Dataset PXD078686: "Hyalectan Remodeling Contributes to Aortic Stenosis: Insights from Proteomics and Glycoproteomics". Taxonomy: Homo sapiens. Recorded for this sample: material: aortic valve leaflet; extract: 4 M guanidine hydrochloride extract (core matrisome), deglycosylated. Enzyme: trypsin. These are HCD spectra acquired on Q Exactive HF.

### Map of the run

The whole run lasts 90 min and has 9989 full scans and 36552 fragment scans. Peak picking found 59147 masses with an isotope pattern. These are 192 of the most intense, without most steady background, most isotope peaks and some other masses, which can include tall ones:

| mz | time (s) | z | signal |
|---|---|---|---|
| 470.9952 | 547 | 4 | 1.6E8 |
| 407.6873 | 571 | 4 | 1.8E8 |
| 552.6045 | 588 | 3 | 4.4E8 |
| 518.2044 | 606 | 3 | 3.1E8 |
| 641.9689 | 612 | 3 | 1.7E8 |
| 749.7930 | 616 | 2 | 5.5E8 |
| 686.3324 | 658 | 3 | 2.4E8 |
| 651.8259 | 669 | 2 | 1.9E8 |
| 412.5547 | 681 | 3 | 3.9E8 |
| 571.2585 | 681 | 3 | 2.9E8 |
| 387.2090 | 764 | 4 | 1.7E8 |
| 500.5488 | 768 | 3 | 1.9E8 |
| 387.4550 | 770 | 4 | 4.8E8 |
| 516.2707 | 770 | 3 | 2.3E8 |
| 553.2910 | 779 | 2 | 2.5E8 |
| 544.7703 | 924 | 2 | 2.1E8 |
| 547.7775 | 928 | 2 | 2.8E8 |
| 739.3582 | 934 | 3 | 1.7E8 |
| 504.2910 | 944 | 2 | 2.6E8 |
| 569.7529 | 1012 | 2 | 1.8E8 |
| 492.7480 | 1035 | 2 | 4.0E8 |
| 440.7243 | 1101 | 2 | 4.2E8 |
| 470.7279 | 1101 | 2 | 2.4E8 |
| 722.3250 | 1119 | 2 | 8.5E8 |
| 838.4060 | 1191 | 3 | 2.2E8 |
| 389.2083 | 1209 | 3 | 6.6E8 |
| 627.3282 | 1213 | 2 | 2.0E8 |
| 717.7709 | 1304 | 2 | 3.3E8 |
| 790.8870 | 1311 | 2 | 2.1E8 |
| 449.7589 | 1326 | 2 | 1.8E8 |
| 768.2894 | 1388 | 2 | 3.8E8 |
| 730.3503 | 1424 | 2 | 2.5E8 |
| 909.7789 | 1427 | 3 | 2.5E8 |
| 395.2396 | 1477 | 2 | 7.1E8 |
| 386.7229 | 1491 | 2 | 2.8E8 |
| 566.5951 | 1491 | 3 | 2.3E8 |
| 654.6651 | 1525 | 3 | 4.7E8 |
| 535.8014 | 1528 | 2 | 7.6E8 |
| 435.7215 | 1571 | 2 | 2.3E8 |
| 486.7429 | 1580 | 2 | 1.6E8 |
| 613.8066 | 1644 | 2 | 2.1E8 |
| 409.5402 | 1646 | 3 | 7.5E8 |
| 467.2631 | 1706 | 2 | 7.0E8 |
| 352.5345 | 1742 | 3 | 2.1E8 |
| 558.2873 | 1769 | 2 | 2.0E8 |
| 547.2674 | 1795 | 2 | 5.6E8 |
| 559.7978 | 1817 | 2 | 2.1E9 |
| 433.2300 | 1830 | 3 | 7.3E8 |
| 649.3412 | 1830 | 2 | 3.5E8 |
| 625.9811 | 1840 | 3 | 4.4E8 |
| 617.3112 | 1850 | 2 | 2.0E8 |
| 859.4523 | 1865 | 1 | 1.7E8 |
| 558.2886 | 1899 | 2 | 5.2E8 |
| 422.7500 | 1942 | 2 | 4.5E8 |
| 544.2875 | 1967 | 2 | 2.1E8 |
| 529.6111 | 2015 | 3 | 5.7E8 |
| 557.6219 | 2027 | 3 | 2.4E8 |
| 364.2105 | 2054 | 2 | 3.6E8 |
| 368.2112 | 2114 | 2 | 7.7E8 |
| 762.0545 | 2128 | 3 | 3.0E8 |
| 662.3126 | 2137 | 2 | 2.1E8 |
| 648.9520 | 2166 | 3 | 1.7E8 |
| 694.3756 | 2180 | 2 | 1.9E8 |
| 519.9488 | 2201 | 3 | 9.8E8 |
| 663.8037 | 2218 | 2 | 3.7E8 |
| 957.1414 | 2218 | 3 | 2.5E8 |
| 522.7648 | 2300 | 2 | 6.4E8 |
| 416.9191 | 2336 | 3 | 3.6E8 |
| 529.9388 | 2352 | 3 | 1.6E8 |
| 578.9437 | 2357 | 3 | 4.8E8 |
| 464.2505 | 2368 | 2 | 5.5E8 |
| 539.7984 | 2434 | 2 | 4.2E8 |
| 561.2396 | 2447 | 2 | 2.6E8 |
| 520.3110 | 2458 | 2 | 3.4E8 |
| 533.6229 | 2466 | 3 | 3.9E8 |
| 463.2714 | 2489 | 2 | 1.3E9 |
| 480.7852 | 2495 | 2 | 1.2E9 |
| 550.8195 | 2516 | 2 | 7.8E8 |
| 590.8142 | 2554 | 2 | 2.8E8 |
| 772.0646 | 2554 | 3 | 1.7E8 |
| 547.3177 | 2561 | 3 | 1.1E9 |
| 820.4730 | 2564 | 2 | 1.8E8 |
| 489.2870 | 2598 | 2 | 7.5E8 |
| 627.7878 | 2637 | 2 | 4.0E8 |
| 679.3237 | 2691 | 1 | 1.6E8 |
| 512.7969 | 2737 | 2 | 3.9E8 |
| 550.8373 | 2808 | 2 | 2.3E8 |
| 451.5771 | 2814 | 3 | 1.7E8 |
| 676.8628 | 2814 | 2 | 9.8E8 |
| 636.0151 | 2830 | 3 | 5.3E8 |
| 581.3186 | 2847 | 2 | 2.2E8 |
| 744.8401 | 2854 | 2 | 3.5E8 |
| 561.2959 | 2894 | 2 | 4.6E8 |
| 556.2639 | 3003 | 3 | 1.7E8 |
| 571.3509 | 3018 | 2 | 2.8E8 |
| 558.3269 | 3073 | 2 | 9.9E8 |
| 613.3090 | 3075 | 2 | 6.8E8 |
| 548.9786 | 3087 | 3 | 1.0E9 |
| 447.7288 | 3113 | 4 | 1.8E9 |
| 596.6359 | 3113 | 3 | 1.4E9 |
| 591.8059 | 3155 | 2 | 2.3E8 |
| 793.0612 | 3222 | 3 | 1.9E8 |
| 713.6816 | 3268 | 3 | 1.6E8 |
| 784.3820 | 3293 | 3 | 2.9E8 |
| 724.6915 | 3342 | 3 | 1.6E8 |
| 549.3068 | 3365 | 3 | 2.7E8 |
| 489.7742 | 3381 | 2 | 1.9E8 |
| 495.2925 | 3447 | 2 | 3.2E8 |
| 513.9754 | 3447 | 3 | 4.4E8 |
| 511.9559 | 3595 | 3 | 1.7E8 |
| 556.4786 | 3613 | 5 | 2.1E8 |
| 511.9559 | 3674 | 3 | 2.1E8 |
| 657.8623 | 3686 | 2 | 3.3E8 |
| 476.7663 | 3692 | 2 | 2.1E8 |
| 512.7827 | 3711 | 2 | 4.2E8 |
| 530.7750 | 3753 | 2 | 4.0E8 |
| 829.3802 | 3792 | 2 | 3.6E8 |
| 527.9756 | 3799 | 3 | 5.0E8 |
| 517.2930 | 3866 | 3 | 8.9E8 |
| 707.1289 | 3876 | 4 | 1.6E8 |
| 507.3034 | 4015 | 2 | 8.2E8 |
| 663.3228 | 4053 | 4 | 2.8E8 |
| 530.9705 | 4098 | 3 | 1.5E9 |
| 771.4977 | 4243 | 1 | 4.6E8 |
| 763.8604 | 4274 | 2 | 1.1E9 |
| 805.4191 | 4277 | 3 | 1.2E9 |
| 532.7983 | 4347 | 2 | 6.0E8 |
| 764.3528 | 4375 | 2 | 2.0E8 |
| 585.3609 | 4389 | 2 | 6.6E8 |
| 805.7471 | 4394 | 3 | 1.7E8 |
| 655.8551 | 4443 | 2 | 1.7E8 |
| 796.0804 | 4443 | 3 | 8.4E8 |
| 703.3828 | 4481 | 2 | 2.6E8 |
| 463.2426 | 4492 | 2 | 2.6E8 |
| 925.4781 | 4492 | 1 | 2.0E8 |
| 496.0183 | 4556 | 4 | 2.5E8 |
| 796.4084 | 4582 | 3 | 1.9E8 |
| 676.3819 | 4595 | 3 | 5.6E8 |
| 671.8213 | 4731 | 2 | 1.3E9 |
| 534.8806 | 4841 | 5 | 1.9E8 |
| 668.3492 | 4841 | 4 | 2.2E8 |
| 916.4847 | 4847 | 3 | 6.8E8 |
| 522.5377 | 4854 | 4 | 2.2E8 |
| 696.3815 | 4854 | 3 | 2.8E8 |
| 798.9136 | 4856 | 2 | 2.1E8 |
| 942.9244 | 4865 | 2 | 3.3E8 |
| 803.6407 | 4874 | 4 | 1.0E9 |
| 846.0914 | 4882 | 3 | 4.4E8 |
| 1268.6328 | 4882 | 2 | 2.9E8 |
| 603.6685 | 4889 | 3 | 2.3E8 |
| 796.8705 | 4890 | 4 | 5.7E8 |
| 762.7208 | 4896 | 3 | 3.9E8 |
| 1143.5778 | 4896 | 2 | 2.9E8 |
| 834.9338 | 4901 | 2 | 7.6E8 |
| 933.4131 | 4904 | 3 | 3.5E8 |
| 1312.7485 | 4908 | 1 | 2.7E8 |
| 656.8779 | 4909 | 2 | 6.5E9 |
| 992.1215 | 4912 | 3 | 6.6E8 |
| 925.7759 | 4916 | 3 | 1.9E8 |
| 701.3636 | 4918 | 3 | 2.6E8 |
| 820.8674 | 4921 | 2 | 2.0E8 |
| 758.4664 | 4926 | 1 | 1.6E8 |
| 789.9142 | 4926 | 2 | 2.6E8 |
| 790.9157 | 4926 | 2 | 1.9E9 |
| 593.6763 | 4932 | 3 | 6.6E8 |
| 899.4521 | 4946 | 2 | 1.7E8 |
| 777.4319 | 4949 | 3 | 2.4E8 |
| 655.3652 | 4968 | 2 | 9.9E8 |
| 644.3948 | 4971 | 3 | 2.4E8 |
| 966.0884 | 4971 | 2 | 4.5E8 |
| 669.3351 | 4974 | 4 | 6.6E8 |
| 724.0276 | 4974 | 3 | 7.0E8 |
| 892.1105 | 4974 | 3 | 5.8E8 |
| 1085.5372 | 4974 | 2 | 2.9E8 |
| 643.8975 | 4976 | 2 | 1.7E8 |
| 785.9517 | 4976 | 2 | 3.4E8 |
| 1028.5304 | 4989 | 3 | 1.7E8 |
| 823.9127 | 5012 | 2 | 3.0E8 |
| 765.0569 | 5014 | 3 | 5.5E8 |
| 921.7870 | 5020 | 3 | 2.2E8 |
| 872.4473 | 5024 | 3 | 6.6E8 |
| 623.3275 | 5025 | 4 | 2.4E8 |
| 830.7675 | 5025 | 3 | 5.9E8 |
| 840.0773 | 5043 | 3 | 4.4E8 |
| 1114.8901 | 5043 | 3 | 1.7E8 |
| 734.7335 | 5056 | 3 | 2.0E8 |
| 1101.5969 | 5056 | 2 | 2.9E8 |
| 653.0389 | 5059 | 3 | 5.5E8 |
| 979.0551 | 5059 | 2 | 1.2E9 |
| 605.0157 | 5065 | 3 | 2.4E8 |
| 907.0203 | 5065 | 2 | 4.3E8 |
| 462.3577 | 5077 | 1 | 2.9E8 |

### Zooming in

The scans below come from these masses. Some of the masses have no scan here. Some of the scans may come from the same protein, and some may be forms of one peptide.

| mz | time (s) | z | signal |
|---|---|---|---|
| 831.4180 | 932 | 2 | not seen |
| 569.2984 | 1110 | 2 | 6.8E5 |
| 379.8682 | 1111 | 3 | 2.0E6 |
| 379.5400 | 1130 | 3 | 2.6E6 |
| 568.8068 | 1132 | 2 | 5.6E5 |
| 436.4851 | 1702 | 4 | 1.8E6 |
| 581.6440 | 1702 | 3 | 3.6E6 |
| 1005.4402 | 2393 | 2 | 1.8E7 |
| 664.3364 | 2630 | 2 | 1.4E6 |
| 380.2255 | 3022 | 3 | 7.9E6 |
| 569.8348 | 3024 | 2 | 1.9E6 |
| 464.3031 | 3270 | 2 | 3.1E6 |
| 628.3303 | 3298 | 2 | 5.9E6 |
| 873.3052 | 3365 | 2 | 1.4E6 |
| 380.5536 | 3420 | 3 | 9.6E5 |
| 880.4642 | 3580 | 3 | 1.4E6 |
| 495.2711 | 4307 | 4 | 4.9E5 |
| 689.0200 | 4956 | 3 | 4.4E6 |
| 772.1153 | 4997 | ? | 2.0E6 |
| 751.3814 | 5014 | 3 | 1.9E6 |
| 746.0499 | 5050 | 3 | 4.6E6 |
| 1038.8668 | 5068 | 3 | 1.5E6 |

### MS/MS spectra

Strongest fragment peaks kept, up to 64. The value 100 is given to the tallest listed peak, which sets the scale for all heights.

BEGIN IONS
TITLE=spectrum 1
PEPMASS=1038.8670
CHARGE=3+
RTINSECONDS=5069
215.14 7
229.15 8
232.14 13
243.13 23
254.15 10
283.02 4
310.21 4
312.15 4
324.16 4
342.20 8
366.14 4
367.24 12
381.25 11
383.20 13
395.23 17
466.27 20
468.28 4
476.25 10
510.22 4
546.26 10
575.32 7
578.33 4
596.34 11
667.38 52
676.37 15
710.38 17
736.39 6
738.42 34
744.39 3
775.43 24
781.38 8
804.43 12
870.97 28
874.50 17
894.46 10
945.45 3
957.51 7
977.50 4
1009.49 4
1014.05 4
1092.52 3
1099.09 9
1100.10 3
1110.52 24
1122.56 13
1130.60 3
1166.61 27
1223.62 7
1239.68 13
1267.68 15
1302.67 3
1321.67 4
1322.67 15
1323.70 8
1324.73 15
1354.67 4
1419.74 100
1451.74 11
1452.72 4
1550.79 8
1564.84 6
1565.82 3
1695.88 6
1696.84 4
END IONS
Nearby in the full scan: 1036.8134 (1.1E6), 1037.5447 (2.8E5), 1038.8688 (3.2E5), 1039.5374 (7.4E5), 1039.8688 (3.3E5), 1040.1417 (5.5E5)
Top hit: LEVPPEADGTLLTDLMPGVEYVVTVTAER, probability 98%
From: Tenascin-X (TNXB, P22105)
Marked peaks: 476.25 -> y4, 575.32 -> y5, 676.37 -> y6, 775.43 -> y7, 874.50 -> y8, 1166.61 -> y10, 1322.67 -> y12, 1419.74 -> y13, 710.38 -> y13++, 1550.79 -> y14, 243.13 -> b2, 342.20 -> b3, 736.39 -> b7, 1009.49 -> b10, 1122.56 -> b11, 1451.74 -> b14, 1564.84 -> b15, 1695.88 -> b16, 215.14 -> a2, 254.15 -> internal-PGV, 324.16 -> internal-PPE, 383.20 -> internal-PGVE, 510.22 -> internal-PPEAD, 546.26 -> internal-PGVEY

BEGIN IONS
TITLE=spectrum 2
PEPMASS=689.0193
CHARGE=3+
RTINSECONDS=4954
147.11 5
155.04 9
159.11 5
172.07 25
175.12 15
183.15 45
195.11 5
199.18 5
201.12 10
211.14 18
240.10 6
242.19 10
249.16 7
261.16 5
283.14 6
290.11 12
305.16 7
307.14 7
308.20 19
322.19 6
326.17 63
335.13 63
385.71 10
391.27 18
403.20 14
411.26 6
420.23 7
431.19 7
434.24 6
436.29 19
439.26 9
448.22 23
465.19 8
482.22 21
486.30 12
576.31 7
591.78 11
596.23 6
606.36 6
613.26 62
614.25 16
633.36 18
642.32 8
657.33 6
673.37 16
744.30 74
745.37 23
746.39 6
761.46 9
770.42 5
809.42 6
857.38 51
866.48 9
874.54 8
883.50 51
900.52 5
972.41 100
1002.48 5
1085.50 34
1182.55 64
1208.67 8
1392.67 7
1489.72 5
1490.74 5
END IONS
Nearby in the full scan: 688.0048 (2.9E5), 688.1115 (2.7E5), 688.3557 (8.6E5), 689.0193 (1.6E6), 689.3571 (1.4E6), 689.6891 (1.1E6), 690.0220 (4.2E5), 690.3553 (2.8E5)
Top hit: GNYLKPPIPLDLMMC(cam)FR, probability 99%
From: Prolargin (PRELP, P51888)
Marked peaks: 175.12 -> y1, 322.19 -> y2, 482.22 -> y3, 613.26 -> y4, 744.30 -> y5, 857.38 -> y6, 972.41 -> y7, 1085.50 -> y8, 1182.55 -> y9, 591.78 -> y9++, 745.37 -> y12++, 809.42 -> y13++, 172.07 -> b2, 335.13 -> b3, 448.22 -> b4, 576.31 -> b5, 673.37 -> b6, 770.42 -> b7, 385.71 -> b7++, 883.50 -> b8, 1208.67 -> b11, 305.16 -> y2-NH3, 465.19 -> y3-NH3, 596.23 -> y4-NH3, 155.04 -> b2-NH3, 431.19 -> b4-NH3, 866.48 -> b8-NH3, 420.23 -> a4, 183.15 -> internal-PI-CO, 195.11 -> internal-PP, 211.14 -> internal-PI, 242.19 -> internal-LK, 308.20 -> internal-PPI, 326.17 -> internal-PLD, 436.29 -> internal-LKPP, 439.26 -> internal-IPLD, 633.36 -> internal-PPIPLD

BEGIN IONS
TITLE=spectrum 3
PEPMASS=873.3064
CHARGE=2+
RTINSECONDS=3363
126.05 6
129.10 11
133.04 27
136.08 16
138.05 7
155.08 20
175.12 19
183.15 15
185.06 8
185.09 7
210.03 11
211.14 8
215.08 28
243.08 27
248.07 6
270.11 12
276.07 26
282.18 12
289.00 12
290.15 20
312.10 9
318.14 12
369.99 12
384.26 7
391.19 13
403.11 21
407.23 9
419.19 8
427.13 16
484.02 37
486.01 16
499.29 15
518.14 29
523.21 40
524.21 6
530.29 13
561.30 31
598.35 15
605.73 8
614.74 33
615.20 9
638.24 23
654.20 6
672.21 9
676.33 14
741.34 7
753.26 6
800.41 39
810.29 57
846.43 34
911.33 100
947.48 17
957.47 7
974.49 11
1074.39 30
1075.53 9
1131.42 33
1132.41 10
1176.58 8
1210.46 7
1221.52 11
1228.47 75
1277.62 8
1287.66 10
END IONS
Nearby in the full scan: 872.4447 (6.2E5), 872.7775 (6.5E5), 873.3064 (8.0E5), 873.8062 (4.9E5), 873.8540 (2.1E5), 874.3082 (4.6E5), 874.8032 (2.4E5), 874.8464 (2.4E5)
Top hit: C(pyrocam)VC(cam)DPGYTGDDC(cam)GMR, probability 75%
From: Tenascin-X (TNXB, P22105), if the peptide is right
Marked peaks: 175.12 -> y1, 523.21 -> y4, 638.24 -> y5, 753.26 -> y6, 810.29 -> y7, 911.33 -> y8, 1074.39 -> y9, 1131.42 -> y10, 1228.47 -> y11, 614.74 -> y11++, 243.08 -> b2, 403.11 -> b3, 518.14 -> b4, 672.21 -> b6, 1210.46 -> y11-H2O, 605.73 -> y11-H2O++, 654.20 -> b6-H2O, 215.08 -> a2, 155.08 -> internal-PG, 248.07 -> internal-C(cam)D-CO, 270.11 -> internal-DPG, 276.07 -> internal-C(cam)D, 318.14 -> internal-PGY, 419.19 -> internal-PGYT, 133.04 -> C(cam) immonium, 136.08 -> Y immonium

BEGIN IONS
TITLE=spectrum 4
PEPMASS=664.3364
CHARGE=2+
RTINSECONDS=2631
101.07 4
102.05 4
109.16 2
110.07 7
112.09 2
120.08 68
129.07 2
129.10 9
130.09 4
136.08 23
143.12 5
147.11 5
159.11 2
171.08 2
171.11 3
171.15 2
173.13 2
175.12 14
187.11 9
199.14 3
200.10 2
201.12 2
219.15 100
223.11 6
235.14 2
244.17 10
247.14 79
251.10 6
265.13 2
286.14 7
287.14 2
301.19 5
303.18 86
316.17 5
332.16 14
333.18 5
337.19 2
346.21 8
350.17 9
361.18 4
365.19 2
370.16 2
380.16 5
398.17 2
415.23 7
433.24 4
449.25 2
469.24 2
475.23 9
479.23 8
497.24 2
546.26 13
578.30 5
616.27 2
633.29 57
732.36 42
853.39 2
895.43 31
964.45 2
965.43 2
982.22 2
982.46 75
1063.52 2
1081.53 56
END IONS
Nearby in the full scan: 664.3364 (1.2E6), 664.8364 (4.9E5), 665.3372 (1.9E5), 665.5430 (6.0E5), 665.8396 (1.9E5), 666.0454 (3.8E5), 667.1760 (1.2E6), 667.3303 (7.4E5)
Top hit: FVVSYVSAGN(deam)QR, probability 98%
From: Tenascin-X (TNXB, P22105)
Marked peaks: 175.12 -> y1, 303.18 -> y2, 475.23 -> y4, 546.26 -> y5, 633.29 -> y6, 732.36 -> y7, 895.43 -> y8, 982.46 -> y9, 1081.53 -> y10, 247.14 -> b2, 346.21 -> b3, 433.24 -> b4, 616.27 -> y6-NH3, 964.45 -> y9-H2O, 965.43 -> y9-NH3, 1063.52 -> y10-H2O, 415.23 -> b4-H2O, 578.30 -> b5-H2O, 219.15 -> a2, 129.07 -> internal-AG, 159.11 -> internal-VS-CO, 171.15 -> internal-VV-CO, 187.11 -> internal-VS, 199.14 -> internal-VV, 223.11 -> internal-SY-CO, 251.10 -> internal-SY, 332.16 -> internal-VSY-H2O, 350.17 -> internal-VSY, 101.07 -> Q immonium, 112.09 -> R-NH3 immonium, 120.08 -> F immonium, 136.08 -> Y immonium

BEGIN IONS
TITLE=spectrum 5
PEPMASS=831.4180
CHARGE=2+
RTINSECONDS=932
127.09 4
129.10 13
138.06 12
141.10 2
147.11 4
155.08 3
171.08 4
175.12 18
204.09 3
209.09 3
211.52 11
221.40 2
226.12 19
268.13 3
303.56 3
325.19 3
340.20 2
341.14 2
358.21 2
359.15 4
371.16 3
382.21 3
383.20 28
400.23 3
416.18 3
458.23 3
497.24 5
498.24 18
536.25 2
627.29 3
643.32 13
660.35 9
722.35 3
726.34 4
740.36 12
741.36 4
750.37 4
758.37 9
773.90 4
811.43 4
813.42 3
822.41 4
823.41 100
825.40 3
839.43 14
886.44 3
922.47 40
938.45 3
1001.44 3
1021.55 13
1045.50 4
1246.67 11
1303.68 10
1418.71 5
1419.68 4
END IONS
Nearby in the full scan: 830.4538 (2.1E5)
Top hit: DKDGPQVVPVEGHER, probability 99%
From: Tenascin-X (TNXB, P22105)
Marked peaks: 175.12 -> y1, 498.24 -> y4, 627.29 -> y5, 726.34 -> y6, 823.41 -> y7, 922.47 -> y8, 1021.55 -> y9, 1246.67 -> y11, 1303.68 -> y12, 1418.71 -> y13, 773.90 -> y14++, 359.15 -> b3, 416.18 -> b4, 740.36 -> b7, 839.43 -> b8, 226.12 -> b2-H2O, 341.14 -> b3-H2O, 722.35 -> b7-H2O, 811.43 -> a8, 822.41 -> p-H2O++, 127.09 -> internal-GP-CO, 155.08 -> internal-GP, 325.19 -> internal-PQV, 382.21 -> internal-GPQV

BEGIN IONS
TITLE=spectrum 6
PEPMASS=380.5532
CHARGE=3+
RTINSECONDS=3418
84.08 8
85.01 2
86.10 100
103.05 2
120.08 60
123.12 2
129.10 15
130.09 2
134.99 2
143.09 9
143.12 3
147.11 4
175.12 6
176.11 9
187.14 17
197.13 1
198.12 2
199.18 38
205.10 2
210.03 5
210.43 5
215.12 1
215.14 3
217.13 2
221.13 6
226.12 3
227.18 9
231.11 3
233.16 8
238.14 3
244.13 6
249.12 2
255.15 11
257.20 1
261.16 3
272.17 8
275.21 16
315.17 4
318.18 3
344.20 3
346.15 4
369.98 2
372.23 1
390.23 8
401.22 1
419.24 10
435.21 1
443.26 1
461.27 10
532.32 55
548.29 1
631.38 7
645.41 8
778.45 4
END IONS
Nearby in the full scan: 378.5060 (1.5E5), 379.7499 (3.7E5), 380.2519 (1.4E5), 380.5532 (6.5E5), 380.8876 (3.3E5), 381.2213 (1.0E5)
Top hit: FTLFGIAN(deam)KK, probability 98%
From: Tenascin-X (TNXB, P22105)
Marked peaks: 147.11 -> y1, 275.21 -> y2, 390.23 -> y3, 461.27 -> y4, 631.38 -> y6, 778.45 -> y7, 249.12 -> b2, 129.10 -> y1-H2O, 130.09 -> y1-NH3, 257.20 -> y2-H2O, 372.23 -> y3-H2O, 443.26 -> y4-H2O, 231.11 -> b2-H2O, 344.20 -> b3-H2O, 548.29 -> b5-H2O, 221.13 -> a2, 187.14 -> internal-TL-CO, 197.13 -> internal-TL-H2O, 205.10 -> internal-FG, 215.14 -> internal-TL, 233.16 -> internal-LF-CO, 244.13 -> internal-N(deam)K, 261.16 -> internal-LF, 315.17 -> internal-AN(deam)K, 318.18 -> internal-LFG, 84.08 -> K-NH3 immonium, 86.10 -> L/I immonium, 120.08 -> F immonium

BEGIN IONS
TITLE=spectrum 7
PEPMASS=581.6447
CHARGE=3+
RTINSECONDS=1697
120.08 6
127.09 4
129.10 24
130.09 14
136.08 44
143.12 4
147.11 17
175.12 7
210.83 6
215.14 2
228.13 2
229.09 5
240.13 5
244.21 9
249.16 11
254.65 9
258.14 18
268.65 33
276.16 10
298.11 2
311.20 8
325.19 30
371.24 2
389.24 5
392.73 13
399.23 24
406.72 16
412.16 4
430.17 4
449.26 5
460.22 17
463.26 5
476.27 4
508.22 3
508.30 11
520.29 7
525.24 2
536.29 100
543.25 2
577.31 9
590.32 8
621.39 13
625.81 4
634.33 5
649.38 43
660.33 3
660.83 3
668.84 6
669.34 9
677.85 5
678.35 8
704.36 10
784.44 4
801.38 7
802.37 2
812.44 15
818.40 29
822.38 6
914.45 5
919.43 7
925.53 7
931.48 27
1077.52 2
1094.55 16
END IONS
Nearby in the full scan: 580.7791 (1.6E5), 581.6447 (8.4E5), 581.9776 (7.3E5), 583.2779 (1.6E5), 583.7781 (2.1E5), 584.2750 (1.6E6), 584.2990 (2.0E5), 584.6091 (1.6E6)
Top hit: RLEHLYLNNNSIEK, probability 99%
From: Prolargin (PRELP, P51888)
Marked peaks: 147.11 -> y1, 276.16 -> y2, 389.24 -> y3, 476.27 -> y4, 590.32 -> y5, 704.36 -> y6, 818.40 -> y7, 931.48 -> y8, 1094.55 -> y9, 399.23 -> b3, 536.29 -> b4, 268.65 -> b4++, 649.38 -> b5, 325.19 -> b5++, 812.44 -> b6, 406.72 -> b6++, 925.53 -> b7, 463.26 -> b7++, 520.29 -> b8++, 577.31 -> b9++, 634.33 -> b10++, 677.85 -> b11++, 129.10 -> y1-H2O, 130.09 -> y1-NH3, 258.14 -> y2-H2O, 1077.52 -> y9-NH3, 127.09 -> b2-NH3++, 625.81 -> b10-NH3++, 668.84 -> b11-H2O++, 669.34 -> b11-NH3++, 371.24 -> a3, 508.30 -> a4, 621.39 -> a5, 784.44 -> a6, 228.13 -> internal-LN, 229.09 -> internal-NN, 430.17 -> internal-NNNS, 543.25 -> internal-EHLY, 136.08 -> Y immonium

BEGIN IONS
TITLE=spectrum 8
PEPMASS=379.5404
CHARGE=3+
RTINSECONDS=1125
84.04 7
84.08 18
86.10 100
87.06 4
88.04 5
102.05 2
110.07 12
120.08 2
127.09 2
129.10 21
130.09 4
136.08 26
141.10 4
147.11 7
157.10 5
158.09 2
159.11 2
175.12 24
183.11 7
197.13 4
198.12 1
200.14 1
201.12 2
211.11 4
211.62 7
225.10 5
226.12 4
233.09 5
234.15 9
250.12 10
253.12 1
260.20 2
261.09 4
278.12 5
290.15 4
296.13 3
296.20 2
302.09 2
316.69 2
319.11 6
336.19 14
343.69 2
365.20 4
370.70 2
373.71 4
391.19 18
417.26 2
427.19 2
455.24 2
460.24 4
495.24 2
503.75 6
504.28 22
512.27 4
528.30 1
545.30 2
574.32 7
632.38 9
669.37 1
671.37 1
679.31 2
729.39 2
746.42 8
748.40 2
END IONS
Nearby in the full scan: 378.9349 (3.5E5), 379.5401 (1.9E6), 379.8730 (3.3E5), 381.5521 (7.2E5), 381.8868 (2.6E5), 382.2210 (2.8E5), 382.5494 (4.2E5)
Top hit: LNYNKLTDR, probability 99%
From: Prolargin (PRELP, P51888)
Marked peaks: 175.12 -> y1, 290.15 -> y2, 504.28 -> y4, 632.38 -> y5, 316.69 -> y5++, 455.24 -> y7++, 512.27 -> y8++, 391.19 -> b3, 746.42 -> b6, 373.71 -> b6++, 158.09 -> y1-NH3, 503.75 -> y8-NH3++, 211.11 -> b2-NH3, 729.39 -> b6-NH3, 365.20 -> b6-NH3++, 200.14 -> a2, 84.08 -> K-NH3 immonium, 86.10 -> L/I immonium, 87.06 -> N immonium, 88.04 -> D immonium, 136.08 -> Y immonium

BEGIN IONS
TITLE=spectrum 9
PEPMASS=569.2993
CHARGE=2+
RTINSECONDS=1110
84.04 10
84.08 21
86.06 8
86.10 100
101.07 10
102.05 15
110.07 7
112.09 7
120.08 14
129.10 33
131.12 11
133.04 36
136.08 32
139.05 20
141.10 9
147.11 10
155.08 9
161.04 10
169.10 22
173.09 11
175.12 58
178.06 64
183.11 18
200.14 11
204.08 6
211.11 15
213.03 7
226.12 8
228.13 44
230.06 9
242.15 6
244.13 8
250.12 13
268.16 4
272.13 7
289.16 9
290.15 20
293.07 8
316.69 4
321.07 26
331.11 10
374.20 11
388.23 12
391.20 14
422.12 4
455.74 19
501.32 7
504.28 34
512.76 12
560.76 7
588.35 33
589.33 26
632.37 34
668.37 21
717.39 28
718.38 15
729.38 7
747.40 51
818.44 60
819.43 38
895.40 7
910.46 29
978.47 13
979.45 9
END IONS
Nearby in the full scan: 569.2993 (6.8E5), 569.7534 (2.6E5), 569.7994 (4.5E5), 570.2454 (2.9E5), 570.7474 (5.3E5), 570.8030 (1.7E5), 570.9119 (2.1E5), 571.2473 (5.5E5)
Compared with scan 8, this peptide measures about 0.98 Da heavier. The peaks in common include scan 8's b3, y1, y2, y4, y5 and y5++. Moved by the same mass, divided by the ion's charge: that scan's b6 to 747.40, b6++ to 374.20, y7++ to 455.74, y8++ to 512.76.
Top hit: LNYN(deam)KLTDR, probability 99%
From: Prolargin (PRELP, P51888)
Marked peaks: 175.12 -> y1, 290.15 -> y2, 504.28 -> y4, 632.37 -> y5, 316.69 -> y5++, 910.46 -> y7, 455.74 -> y7++, 512.76 -> y8++, 228.13 -> b2, 391.20 -> b3, 747.40 -> b6, 374.20 -> b6++, 272.13 -> y2-H2O, 244.13 -> y4-NH3++, 211.11 -> b2-NH3, 729.38 -> b6-H2O, 200.14 -> a2, 84.08 -> K-NH3 immonium, 86.10 -> L/I immonium, 112.09 -> R-NH3 immonium, 136.08 -> Y immonium

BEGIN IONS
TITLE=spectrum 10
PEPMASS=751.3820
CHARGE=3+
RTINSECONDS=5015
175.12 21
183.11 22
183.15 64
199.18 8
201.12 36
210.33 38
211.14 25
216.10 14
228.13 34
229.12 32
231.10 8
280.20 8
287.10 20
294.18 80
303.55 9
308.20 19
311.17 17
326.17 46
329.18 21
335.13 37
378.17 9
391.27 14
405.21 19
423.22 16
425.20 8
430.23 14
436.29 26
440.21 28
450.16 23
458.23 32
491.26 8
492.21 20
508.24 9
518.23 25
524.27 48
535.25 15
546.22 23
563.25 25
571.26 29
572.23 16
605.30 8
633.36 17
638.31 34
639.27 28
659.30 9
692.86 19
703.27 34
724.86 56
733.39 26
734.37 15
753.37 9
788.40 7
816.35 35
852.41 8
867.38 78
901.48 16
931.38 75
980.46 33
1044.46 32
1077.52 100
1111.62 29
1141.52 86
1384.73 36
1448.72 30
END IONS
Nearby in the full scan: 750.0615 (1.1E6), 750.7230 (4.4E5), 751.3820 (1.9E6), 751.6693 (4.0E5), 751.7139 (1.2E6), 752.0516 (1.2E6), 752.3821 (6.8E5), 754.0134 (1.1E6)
Relative to scan 2, the neutral mass is about 187.09 Da heavier. The peaks in common include that scan's y1. Shifted by that mass: that scan's y5 to 931.38 (y7 here), y6 to 1044.46 (y8 here).
Top hit: LDGNYLKPPIPLDLMM(ox)CFR, probability 95%
From: Prolargin (PRELP, P51888)
Marked peaks: 175.12 -> y1, 425.20 -> y3, 572.23 -> y4, 703.27 -> y5, 816.35 -> y6, 931.38 -> y7, 1044.46 -> y8, 1141.52 -> y9, 571.26 -> y9++, 1448.72 -> y12, 724.86 -> y12++, 229.12 -> b2, 563.25 -> b5, 901.48 -> b8, 1111.62 -> b10, 508.24 -> y4-CH4SO, 867.38 -> y7-CH4SO, 980.46 -> y8-CH4SO, 1077.52 -> y9-CH4SO, 692.86 -> y12-CH4SO++, 546.22 -> b5-NH3, 659.30 -> b6-NH3, 491.26 -> b9-NH3++, 201.12 -> a2, 535.25 -> a5, 287.10 -> internal-DGN, 308.20 -> internal-PPI, 326.17 -> internal-PLD, 335.13 -> internal-GNY, 436.29 -> internal-LKPP, 450.16 -> internal-DGNY, 633.36 -> internal-PPIPLD

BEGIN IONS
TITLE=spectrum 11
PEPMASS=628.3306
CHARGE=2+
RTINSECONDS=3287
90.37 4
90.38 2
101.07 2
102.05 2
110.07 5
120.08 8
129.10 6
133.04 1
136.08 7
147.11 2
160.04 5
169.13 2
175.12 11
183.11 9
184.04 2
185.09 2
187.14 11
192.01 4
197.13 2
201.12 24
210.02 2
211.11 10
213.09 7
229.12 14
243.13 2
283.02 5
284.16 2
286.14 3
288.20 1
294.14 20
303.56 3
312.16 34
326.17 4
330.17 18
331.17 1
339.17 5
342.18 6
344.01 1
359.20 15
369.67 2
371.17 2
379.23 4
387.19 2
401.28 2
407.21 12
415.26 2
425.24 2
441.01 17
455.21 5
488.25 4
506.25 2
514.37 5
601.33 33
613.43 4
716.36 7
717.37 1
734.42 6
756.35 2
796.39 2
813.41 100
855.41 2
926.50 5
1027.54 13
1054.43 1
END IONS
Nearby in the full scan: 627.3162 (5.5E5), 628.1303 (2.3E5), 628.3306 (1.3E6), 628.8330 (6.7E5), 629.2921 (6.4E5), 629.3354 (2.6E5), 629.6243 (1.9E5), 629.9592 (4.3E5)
Top hit: EVTIPDLEPSR, probability 99%
From: Tenascin-X (TNXB, P22105)
Marked peaks: 175.12 -> y1, 359.20 -> y3, 488.25 -> y4, 601.33 -> y5, 716.36 -> y6, 813.41 -> y7, 407.21 -> y7++, 926.50 -> y8, 1027.54 -> y9, 229.12 -> b2, 330.17 -> b3, 342.18 -> y3-NH3, 796.39 -> y7-NH3, 211.11 -> b2-H2O, 312.16 -> b3-H2O, 425.24 -> b4-H2O, 102.05 -> a1, 201.12 -> a2, 185.09 -> internal-PS, 213.09 -> internal-PD, 243.13 -> internal-LE, 326.17 -> internal-IPD, 455.21 -> internal-PDLE

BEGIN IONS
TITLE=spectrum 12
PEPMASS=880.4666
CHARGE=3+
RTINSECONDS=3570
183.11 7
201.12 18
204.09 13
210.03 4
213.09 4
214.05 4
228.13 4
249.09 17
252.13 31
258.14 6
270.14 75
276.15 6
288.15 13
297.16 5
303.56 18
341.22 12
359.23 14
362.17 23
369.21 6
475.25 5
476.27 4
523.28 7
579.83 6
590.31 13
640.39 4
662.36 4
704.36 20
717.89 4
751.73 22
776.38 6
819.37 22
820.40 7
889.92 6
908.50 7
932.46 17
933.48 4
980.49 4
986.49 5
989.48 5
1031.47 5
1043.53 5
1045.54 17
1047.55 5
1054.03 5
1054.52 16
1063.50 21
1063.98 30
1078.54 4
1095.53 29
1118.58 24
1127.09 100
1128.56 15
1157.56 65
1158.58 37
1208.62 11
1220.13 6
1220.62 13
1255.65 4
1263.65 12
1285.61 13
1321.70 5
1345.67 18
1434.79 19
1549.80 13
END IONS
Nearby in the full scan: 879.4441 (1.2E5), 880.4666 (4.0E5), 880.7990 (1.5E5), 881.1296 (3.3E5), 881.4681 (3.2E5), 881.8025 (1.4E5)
Compared with scan 7, the neutral mass is about 896.47 Da heavier. Recurring here: that scan's y2, y4, y5 and y6.
Top hit: ISSVPAINNRLEHLYLN(deam)NNSIEK, probability 90% / ISSVPAINNRLEHLYLNN(deam)NSIEK, probability 5%
The fragments leave the site open.
From: Prolargin (PRELP, P51888)
Marked peaks under the best match: 276.15 -> y2, 476.27 -> y4, 590.31 -> y5, 704.36 -> y6, 819.37 -> y7, 932.46 -> y8, 1095.53 -> y9, 1208.62 -> y10, 1345.67 -> y11, 986.49 -> y16++, 1078.54 -> y18++, 1127.09 -> y19++, 1220.13 -> y21++, 1263.65 -> y22++, 201.12 -> b2, 288.15 -> b3, 258.14 -> y2-H2O, 1118.58 -> y19-NH3++, 183.11 -> b2-H2O, 270.14 -> b3-H2O, 369.21 -> b4-H2O, 228.13 -> internal-IN

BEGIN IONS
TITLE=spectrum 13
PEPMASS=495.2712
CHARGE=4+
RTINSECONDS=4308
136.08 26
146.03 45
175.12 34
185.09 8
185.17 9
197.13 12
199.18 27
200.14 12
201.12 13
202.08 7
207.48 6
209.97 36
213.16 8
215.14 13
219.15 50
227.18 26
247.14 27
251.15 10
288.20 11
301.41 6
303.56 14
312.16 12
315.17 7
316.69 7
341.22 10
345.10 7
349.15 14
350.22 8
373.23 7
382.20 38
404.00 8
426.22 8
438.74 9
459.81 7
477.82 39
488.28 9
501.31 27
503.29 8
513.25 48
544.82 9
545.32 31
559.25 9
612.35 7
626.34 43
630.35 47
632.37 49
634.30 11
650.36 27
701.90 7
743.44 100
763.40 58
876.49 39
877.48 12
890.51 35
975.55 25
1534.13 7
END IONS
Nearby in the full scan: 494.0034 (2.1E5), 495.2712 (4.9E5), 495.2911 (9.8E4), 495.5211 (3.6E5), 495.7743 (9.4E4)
Top hit: NSFNISNLLVLHLSHNR, probability 99%
From: Prolargin (PRELP, P51888)
Marked peaks: 175.12 -> y1, 426.22 -> y3, 513.25 -> y4, 626.34 -> y5, 763.40 -> y6, 382.20 -> y6++, 876.49 -> y7, 438.74 -> y7++, 975.55 -> y8, 488.28 -> y8++, 544.82 -> y9++, 701.90 -> y12++, 202.08 -> b2, 349.15 -> b3, 559.25 -> b5-NH3, 315.17 -> internal-NIS, 341.22 -> internal-NLL, 350.22 -> internal-VLH

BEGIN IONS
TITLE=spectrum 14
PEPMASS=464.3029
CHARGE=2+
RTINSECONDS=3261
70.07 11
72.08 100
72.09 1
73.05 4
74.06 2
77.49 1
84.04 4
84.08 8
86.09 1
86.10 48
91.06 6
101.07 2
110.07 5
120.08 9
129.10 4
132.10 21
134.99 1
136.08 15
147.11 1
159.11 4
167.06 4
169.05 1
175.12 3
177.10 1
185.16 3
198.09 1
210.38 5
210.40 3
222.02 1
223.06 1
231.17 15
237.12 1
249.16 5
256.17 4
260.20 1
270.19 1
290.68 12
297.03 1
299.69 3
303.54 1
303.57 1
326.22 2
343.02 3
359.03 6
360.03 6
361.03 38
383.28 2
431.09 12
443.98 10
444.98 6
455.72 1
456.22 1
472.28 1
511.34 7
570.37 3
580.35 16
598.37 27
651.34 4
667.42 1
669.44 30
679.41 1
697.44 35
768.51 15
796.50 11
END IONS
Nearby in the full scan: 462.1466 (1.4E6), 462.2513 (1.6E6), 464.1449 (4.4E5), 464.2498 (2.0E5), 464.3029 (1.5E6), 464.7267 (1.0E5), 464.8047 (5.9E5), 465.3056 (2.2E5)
Top hit: RLLQSVVI, probability 95%
From: Prolargin (PRELP, P51888)
Marked peaks: 132.10 -> y1, 231.17 -> y2, 270.19 -> b2, 383.28 -> b3, 511.34 -> b4, 256.17 -> b4++, 598.37 -> b5, 299.69 -> b5++, 697.44 -> b6, 796.50 -> b7, 580.35 -> b5-H2O, 290.68 -> b5-H2O++, 679.41 -> b6-H2O, 570.37 -> a5, 669.44 -> a6, 768.51 -> a7, 72.08 -> V immonium, 84.04 -> Q-NH3 immonium, 86.10 -> L/I immonium, 101.07 -> Q immonium

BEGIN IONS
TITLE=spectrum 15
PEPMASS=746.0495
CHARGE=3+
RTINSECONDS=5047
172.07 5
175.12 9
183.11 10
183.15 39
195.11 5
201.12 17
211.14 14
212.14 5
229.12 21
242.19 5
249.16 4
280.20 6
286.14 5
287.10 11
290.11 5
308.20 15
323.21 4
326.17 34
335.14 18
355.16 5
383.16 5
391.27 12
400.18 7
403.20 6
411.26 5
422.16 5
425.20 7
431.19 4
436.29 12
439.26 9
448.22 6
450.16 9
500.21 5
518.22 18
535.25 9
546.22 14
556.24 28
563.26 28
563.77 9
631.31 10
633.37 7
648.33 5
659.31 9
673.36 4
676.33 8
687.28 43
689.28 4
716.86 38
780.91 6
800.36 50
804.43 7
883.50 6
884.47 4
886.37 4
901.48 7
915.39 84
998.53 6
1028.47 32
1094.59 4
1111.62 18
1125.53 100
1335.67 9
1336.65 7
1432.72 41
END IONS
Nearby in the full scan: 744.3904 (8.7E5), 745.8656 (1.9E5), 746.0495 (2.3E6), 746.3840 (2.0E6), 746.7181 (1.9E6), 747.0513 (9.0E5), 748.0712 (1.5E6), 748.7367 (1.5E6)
Against scan 10, this peptide measures about 16.00 Da lighter. The peaks in common include scan 10's b2, b8, b10, y1 and y3. Shifted by that mass: that scan's y4 to 556.24, y5 to 687.28, y6 to 800.36, y7 to 915.39, y8 to 1028.47.
Top hit: LDGNYLKPPIPLDLMMCFR, probability 99%
From: Prolargin (PRELP, P51888)
Marked peaks: 175.12 -> y1, 425.20 -> y3, 556.24 -> y4, 687.28 -> y5, 800.36 -> y6, 915.39 -> y7, 1028.47 -> y8, 1125.53 -> y9, 1335.67 -> y11, 1432.72 -> y12, 716.86 -> y12++, 780.91 -> y13++, 229.12 -> b2, 286.14 -> b3, 400.18 -> b4, 676.33 -> b6, 901.48 -> b8, 998.53 -> b9, 1111.62 -> b10, 383.16 -> b4-NH3, 546.22 -> b5-NH3, 659.31 -> b6-NH3, 1094.59 -> b10-NH3, 201.12 -> a2, 648.33 -> a6, 172.07 -> internal-GN, 183.15 -> internal-PI-CO, 195.11 -> internal-PP, 211.14 -> internal-PI, 242.19 -> internal-LK, 287.10 -> internal-DGN, 308.20 -> internal-PPI, 323.21 -> internal-KPP, 326.17 -> internal-PLD, 335.14 -> internal-GNY, 436.29 -> internal-LKPP, 439.26 -> internal-IPLD, 448.22 -> internal-GNYL, 450.16 -> internal-DGNY, 633.37 -> internal-PPIPLD

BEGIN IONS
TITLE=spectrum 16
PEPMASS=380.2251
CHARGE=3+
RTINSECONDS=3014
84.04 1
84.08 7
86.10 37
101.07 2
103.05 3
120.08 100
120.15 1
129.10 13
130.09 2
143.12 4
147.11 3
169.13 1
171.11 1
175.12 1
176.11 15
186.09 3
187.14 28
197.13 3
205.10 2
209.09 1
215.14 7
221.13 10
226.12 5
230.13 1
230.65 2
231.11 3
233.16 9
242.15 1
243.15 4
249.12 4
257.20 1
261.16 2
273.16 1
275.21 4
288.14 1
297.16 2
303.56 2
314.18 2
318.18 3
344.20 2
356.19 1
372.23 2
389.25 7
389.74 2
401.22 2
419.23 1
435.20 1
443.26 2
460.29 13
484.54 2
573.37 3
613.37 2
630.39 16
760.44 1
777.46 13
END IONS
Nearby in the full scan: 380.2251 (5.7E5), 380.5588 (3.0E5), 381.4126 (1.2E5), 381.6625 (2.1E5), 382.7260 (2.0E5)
Compared with scan 6, the neutral mass is about 0.98 Da lighter. Shared peaks include that scan's b2, y1 and y2. Shifted by that mass: scan 6's y4 to 460.29, y6 to 630.39, y7 to 777.46.
Top hit: FTLFGIANKK, probability 99%
From: Tenascin-X (TNXB, P22105)
Marked peaks: 147.11 -> y1, 275.21 -> y2, 460.29 -> y4, 230.65 -> y4++, 573.37 -> y5, 630.39 -> y6, 777.46 -> y7, 249.12 -> b2, 129.10 -> y1-H2O, 130.09 -> y1-NH3, 257.20 -> y2-H2O, 372.23 -> y3-NH3, 443.26 -> y4-NH3, 613.37 -> y6-NH3, 760.44 -> y7-NH3, 231.11 -> b2-H2O, 344.20 -> b3-H2O, 221.13 -> a2, 143.12 -> internal-GI-CO, 171.11 -> internal-GI, 187.14 -> internal-TL-CO, 197.13 -> internal-TL-H2O, 205.10 -> internal-FG, 215.14 -> internal-TL, 233.16 -> internal-LF-CO, 242.15 -> internal-GIA, 243.15 -> internal-NK, 261.16 -> internal-LF, 314.18 -> internal-ANK, 318.18 -> internal-LFG, 356.19 -> internal-GIAN, 419.23 -> internal-TLFG, 84.08 -> K-NH3 immonium, 86.10 -> L/I immonium, 120.08 -> F immonium

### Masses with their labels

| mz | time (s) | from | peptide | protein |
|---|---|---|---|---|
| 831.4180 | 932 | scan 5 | DKDGPQVVPVEGHER | TNXB |
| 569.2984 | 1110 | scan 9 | LNYN(deam)KLTDR | PRELP |
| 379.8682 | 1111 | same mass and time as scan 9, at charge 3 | LNYN(deam)KLTDR | PRELP |
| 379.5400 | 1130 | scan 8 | LNYNKLTDR | PRELP |
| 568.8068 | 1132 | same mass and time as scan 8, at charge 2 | LNYNKLTDR | PRELP |
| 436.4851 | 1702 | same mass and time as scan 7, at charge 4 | RLEHLYLNNNSIEK | PRELP |
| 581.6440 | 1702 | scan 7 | RLEHLYLNNNSIEK | PRELP |
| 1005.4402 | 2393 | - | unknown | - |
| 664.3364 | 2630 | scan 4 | FVVSYVSAGN(deam)QR | TNXB |
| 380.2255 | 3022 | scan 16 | FTLFGIANKK | TNXB |
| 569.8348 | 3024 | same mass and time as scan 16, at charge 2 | FTLFGIANKK | TNXB |
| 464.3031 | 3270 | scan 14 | RLLQSVVI | PRELP |
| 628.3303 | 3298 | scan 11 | EVTIPDLEPSR | TNXB |
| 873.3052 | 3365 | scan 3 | C(pyrocam)VC(cam)DPGYTGDDC(cam)GMR (uncertain) | TNXB, if the peptide is right |
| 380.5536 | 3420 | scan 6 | FTLFGIAN(deam)KK | TNXB |
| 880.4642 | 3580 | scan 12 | ISSVPAINNRLEHLYLN(deam)NNSIEK (site uncertain) | PRELP |
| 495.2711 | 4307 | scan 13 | NSFNISNLLVLHLSHNR | PRELP |
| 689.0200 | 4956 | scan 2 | GNYLKPPIPLDLMMC(cam)FR | PRELP |
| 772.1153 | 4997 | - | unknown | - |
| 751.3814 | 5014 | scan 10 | LDGNYLKPPIPLDLMM(ox)CFR | PRELP |
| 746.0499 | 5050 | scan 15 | LDGNYLKPPIPLDLMMCFR | PRELP |
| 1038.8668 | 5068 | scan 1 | LEVPPEADGTLLTDLMPGVEYVVTVTAER | TNXB |

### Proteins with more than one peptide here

- Scans 1, 4, 5, 6, 11 and 16: 5 peptides of Tenascin-X (TNXB, P22105). These scans cover residues 870-881, 884-912, 1225-1234, 1629-1639 and 1710-1724 of its 4244 residues. Scan 3 may belong here too.
- Scans 2, 7, 8, 9, 10, 12, 13, 14 and 15: 7 peptides of Prolargin (PRELP, P51888). These scans cover residues 273-281, 286-325 and 357-382 of its 382 residues.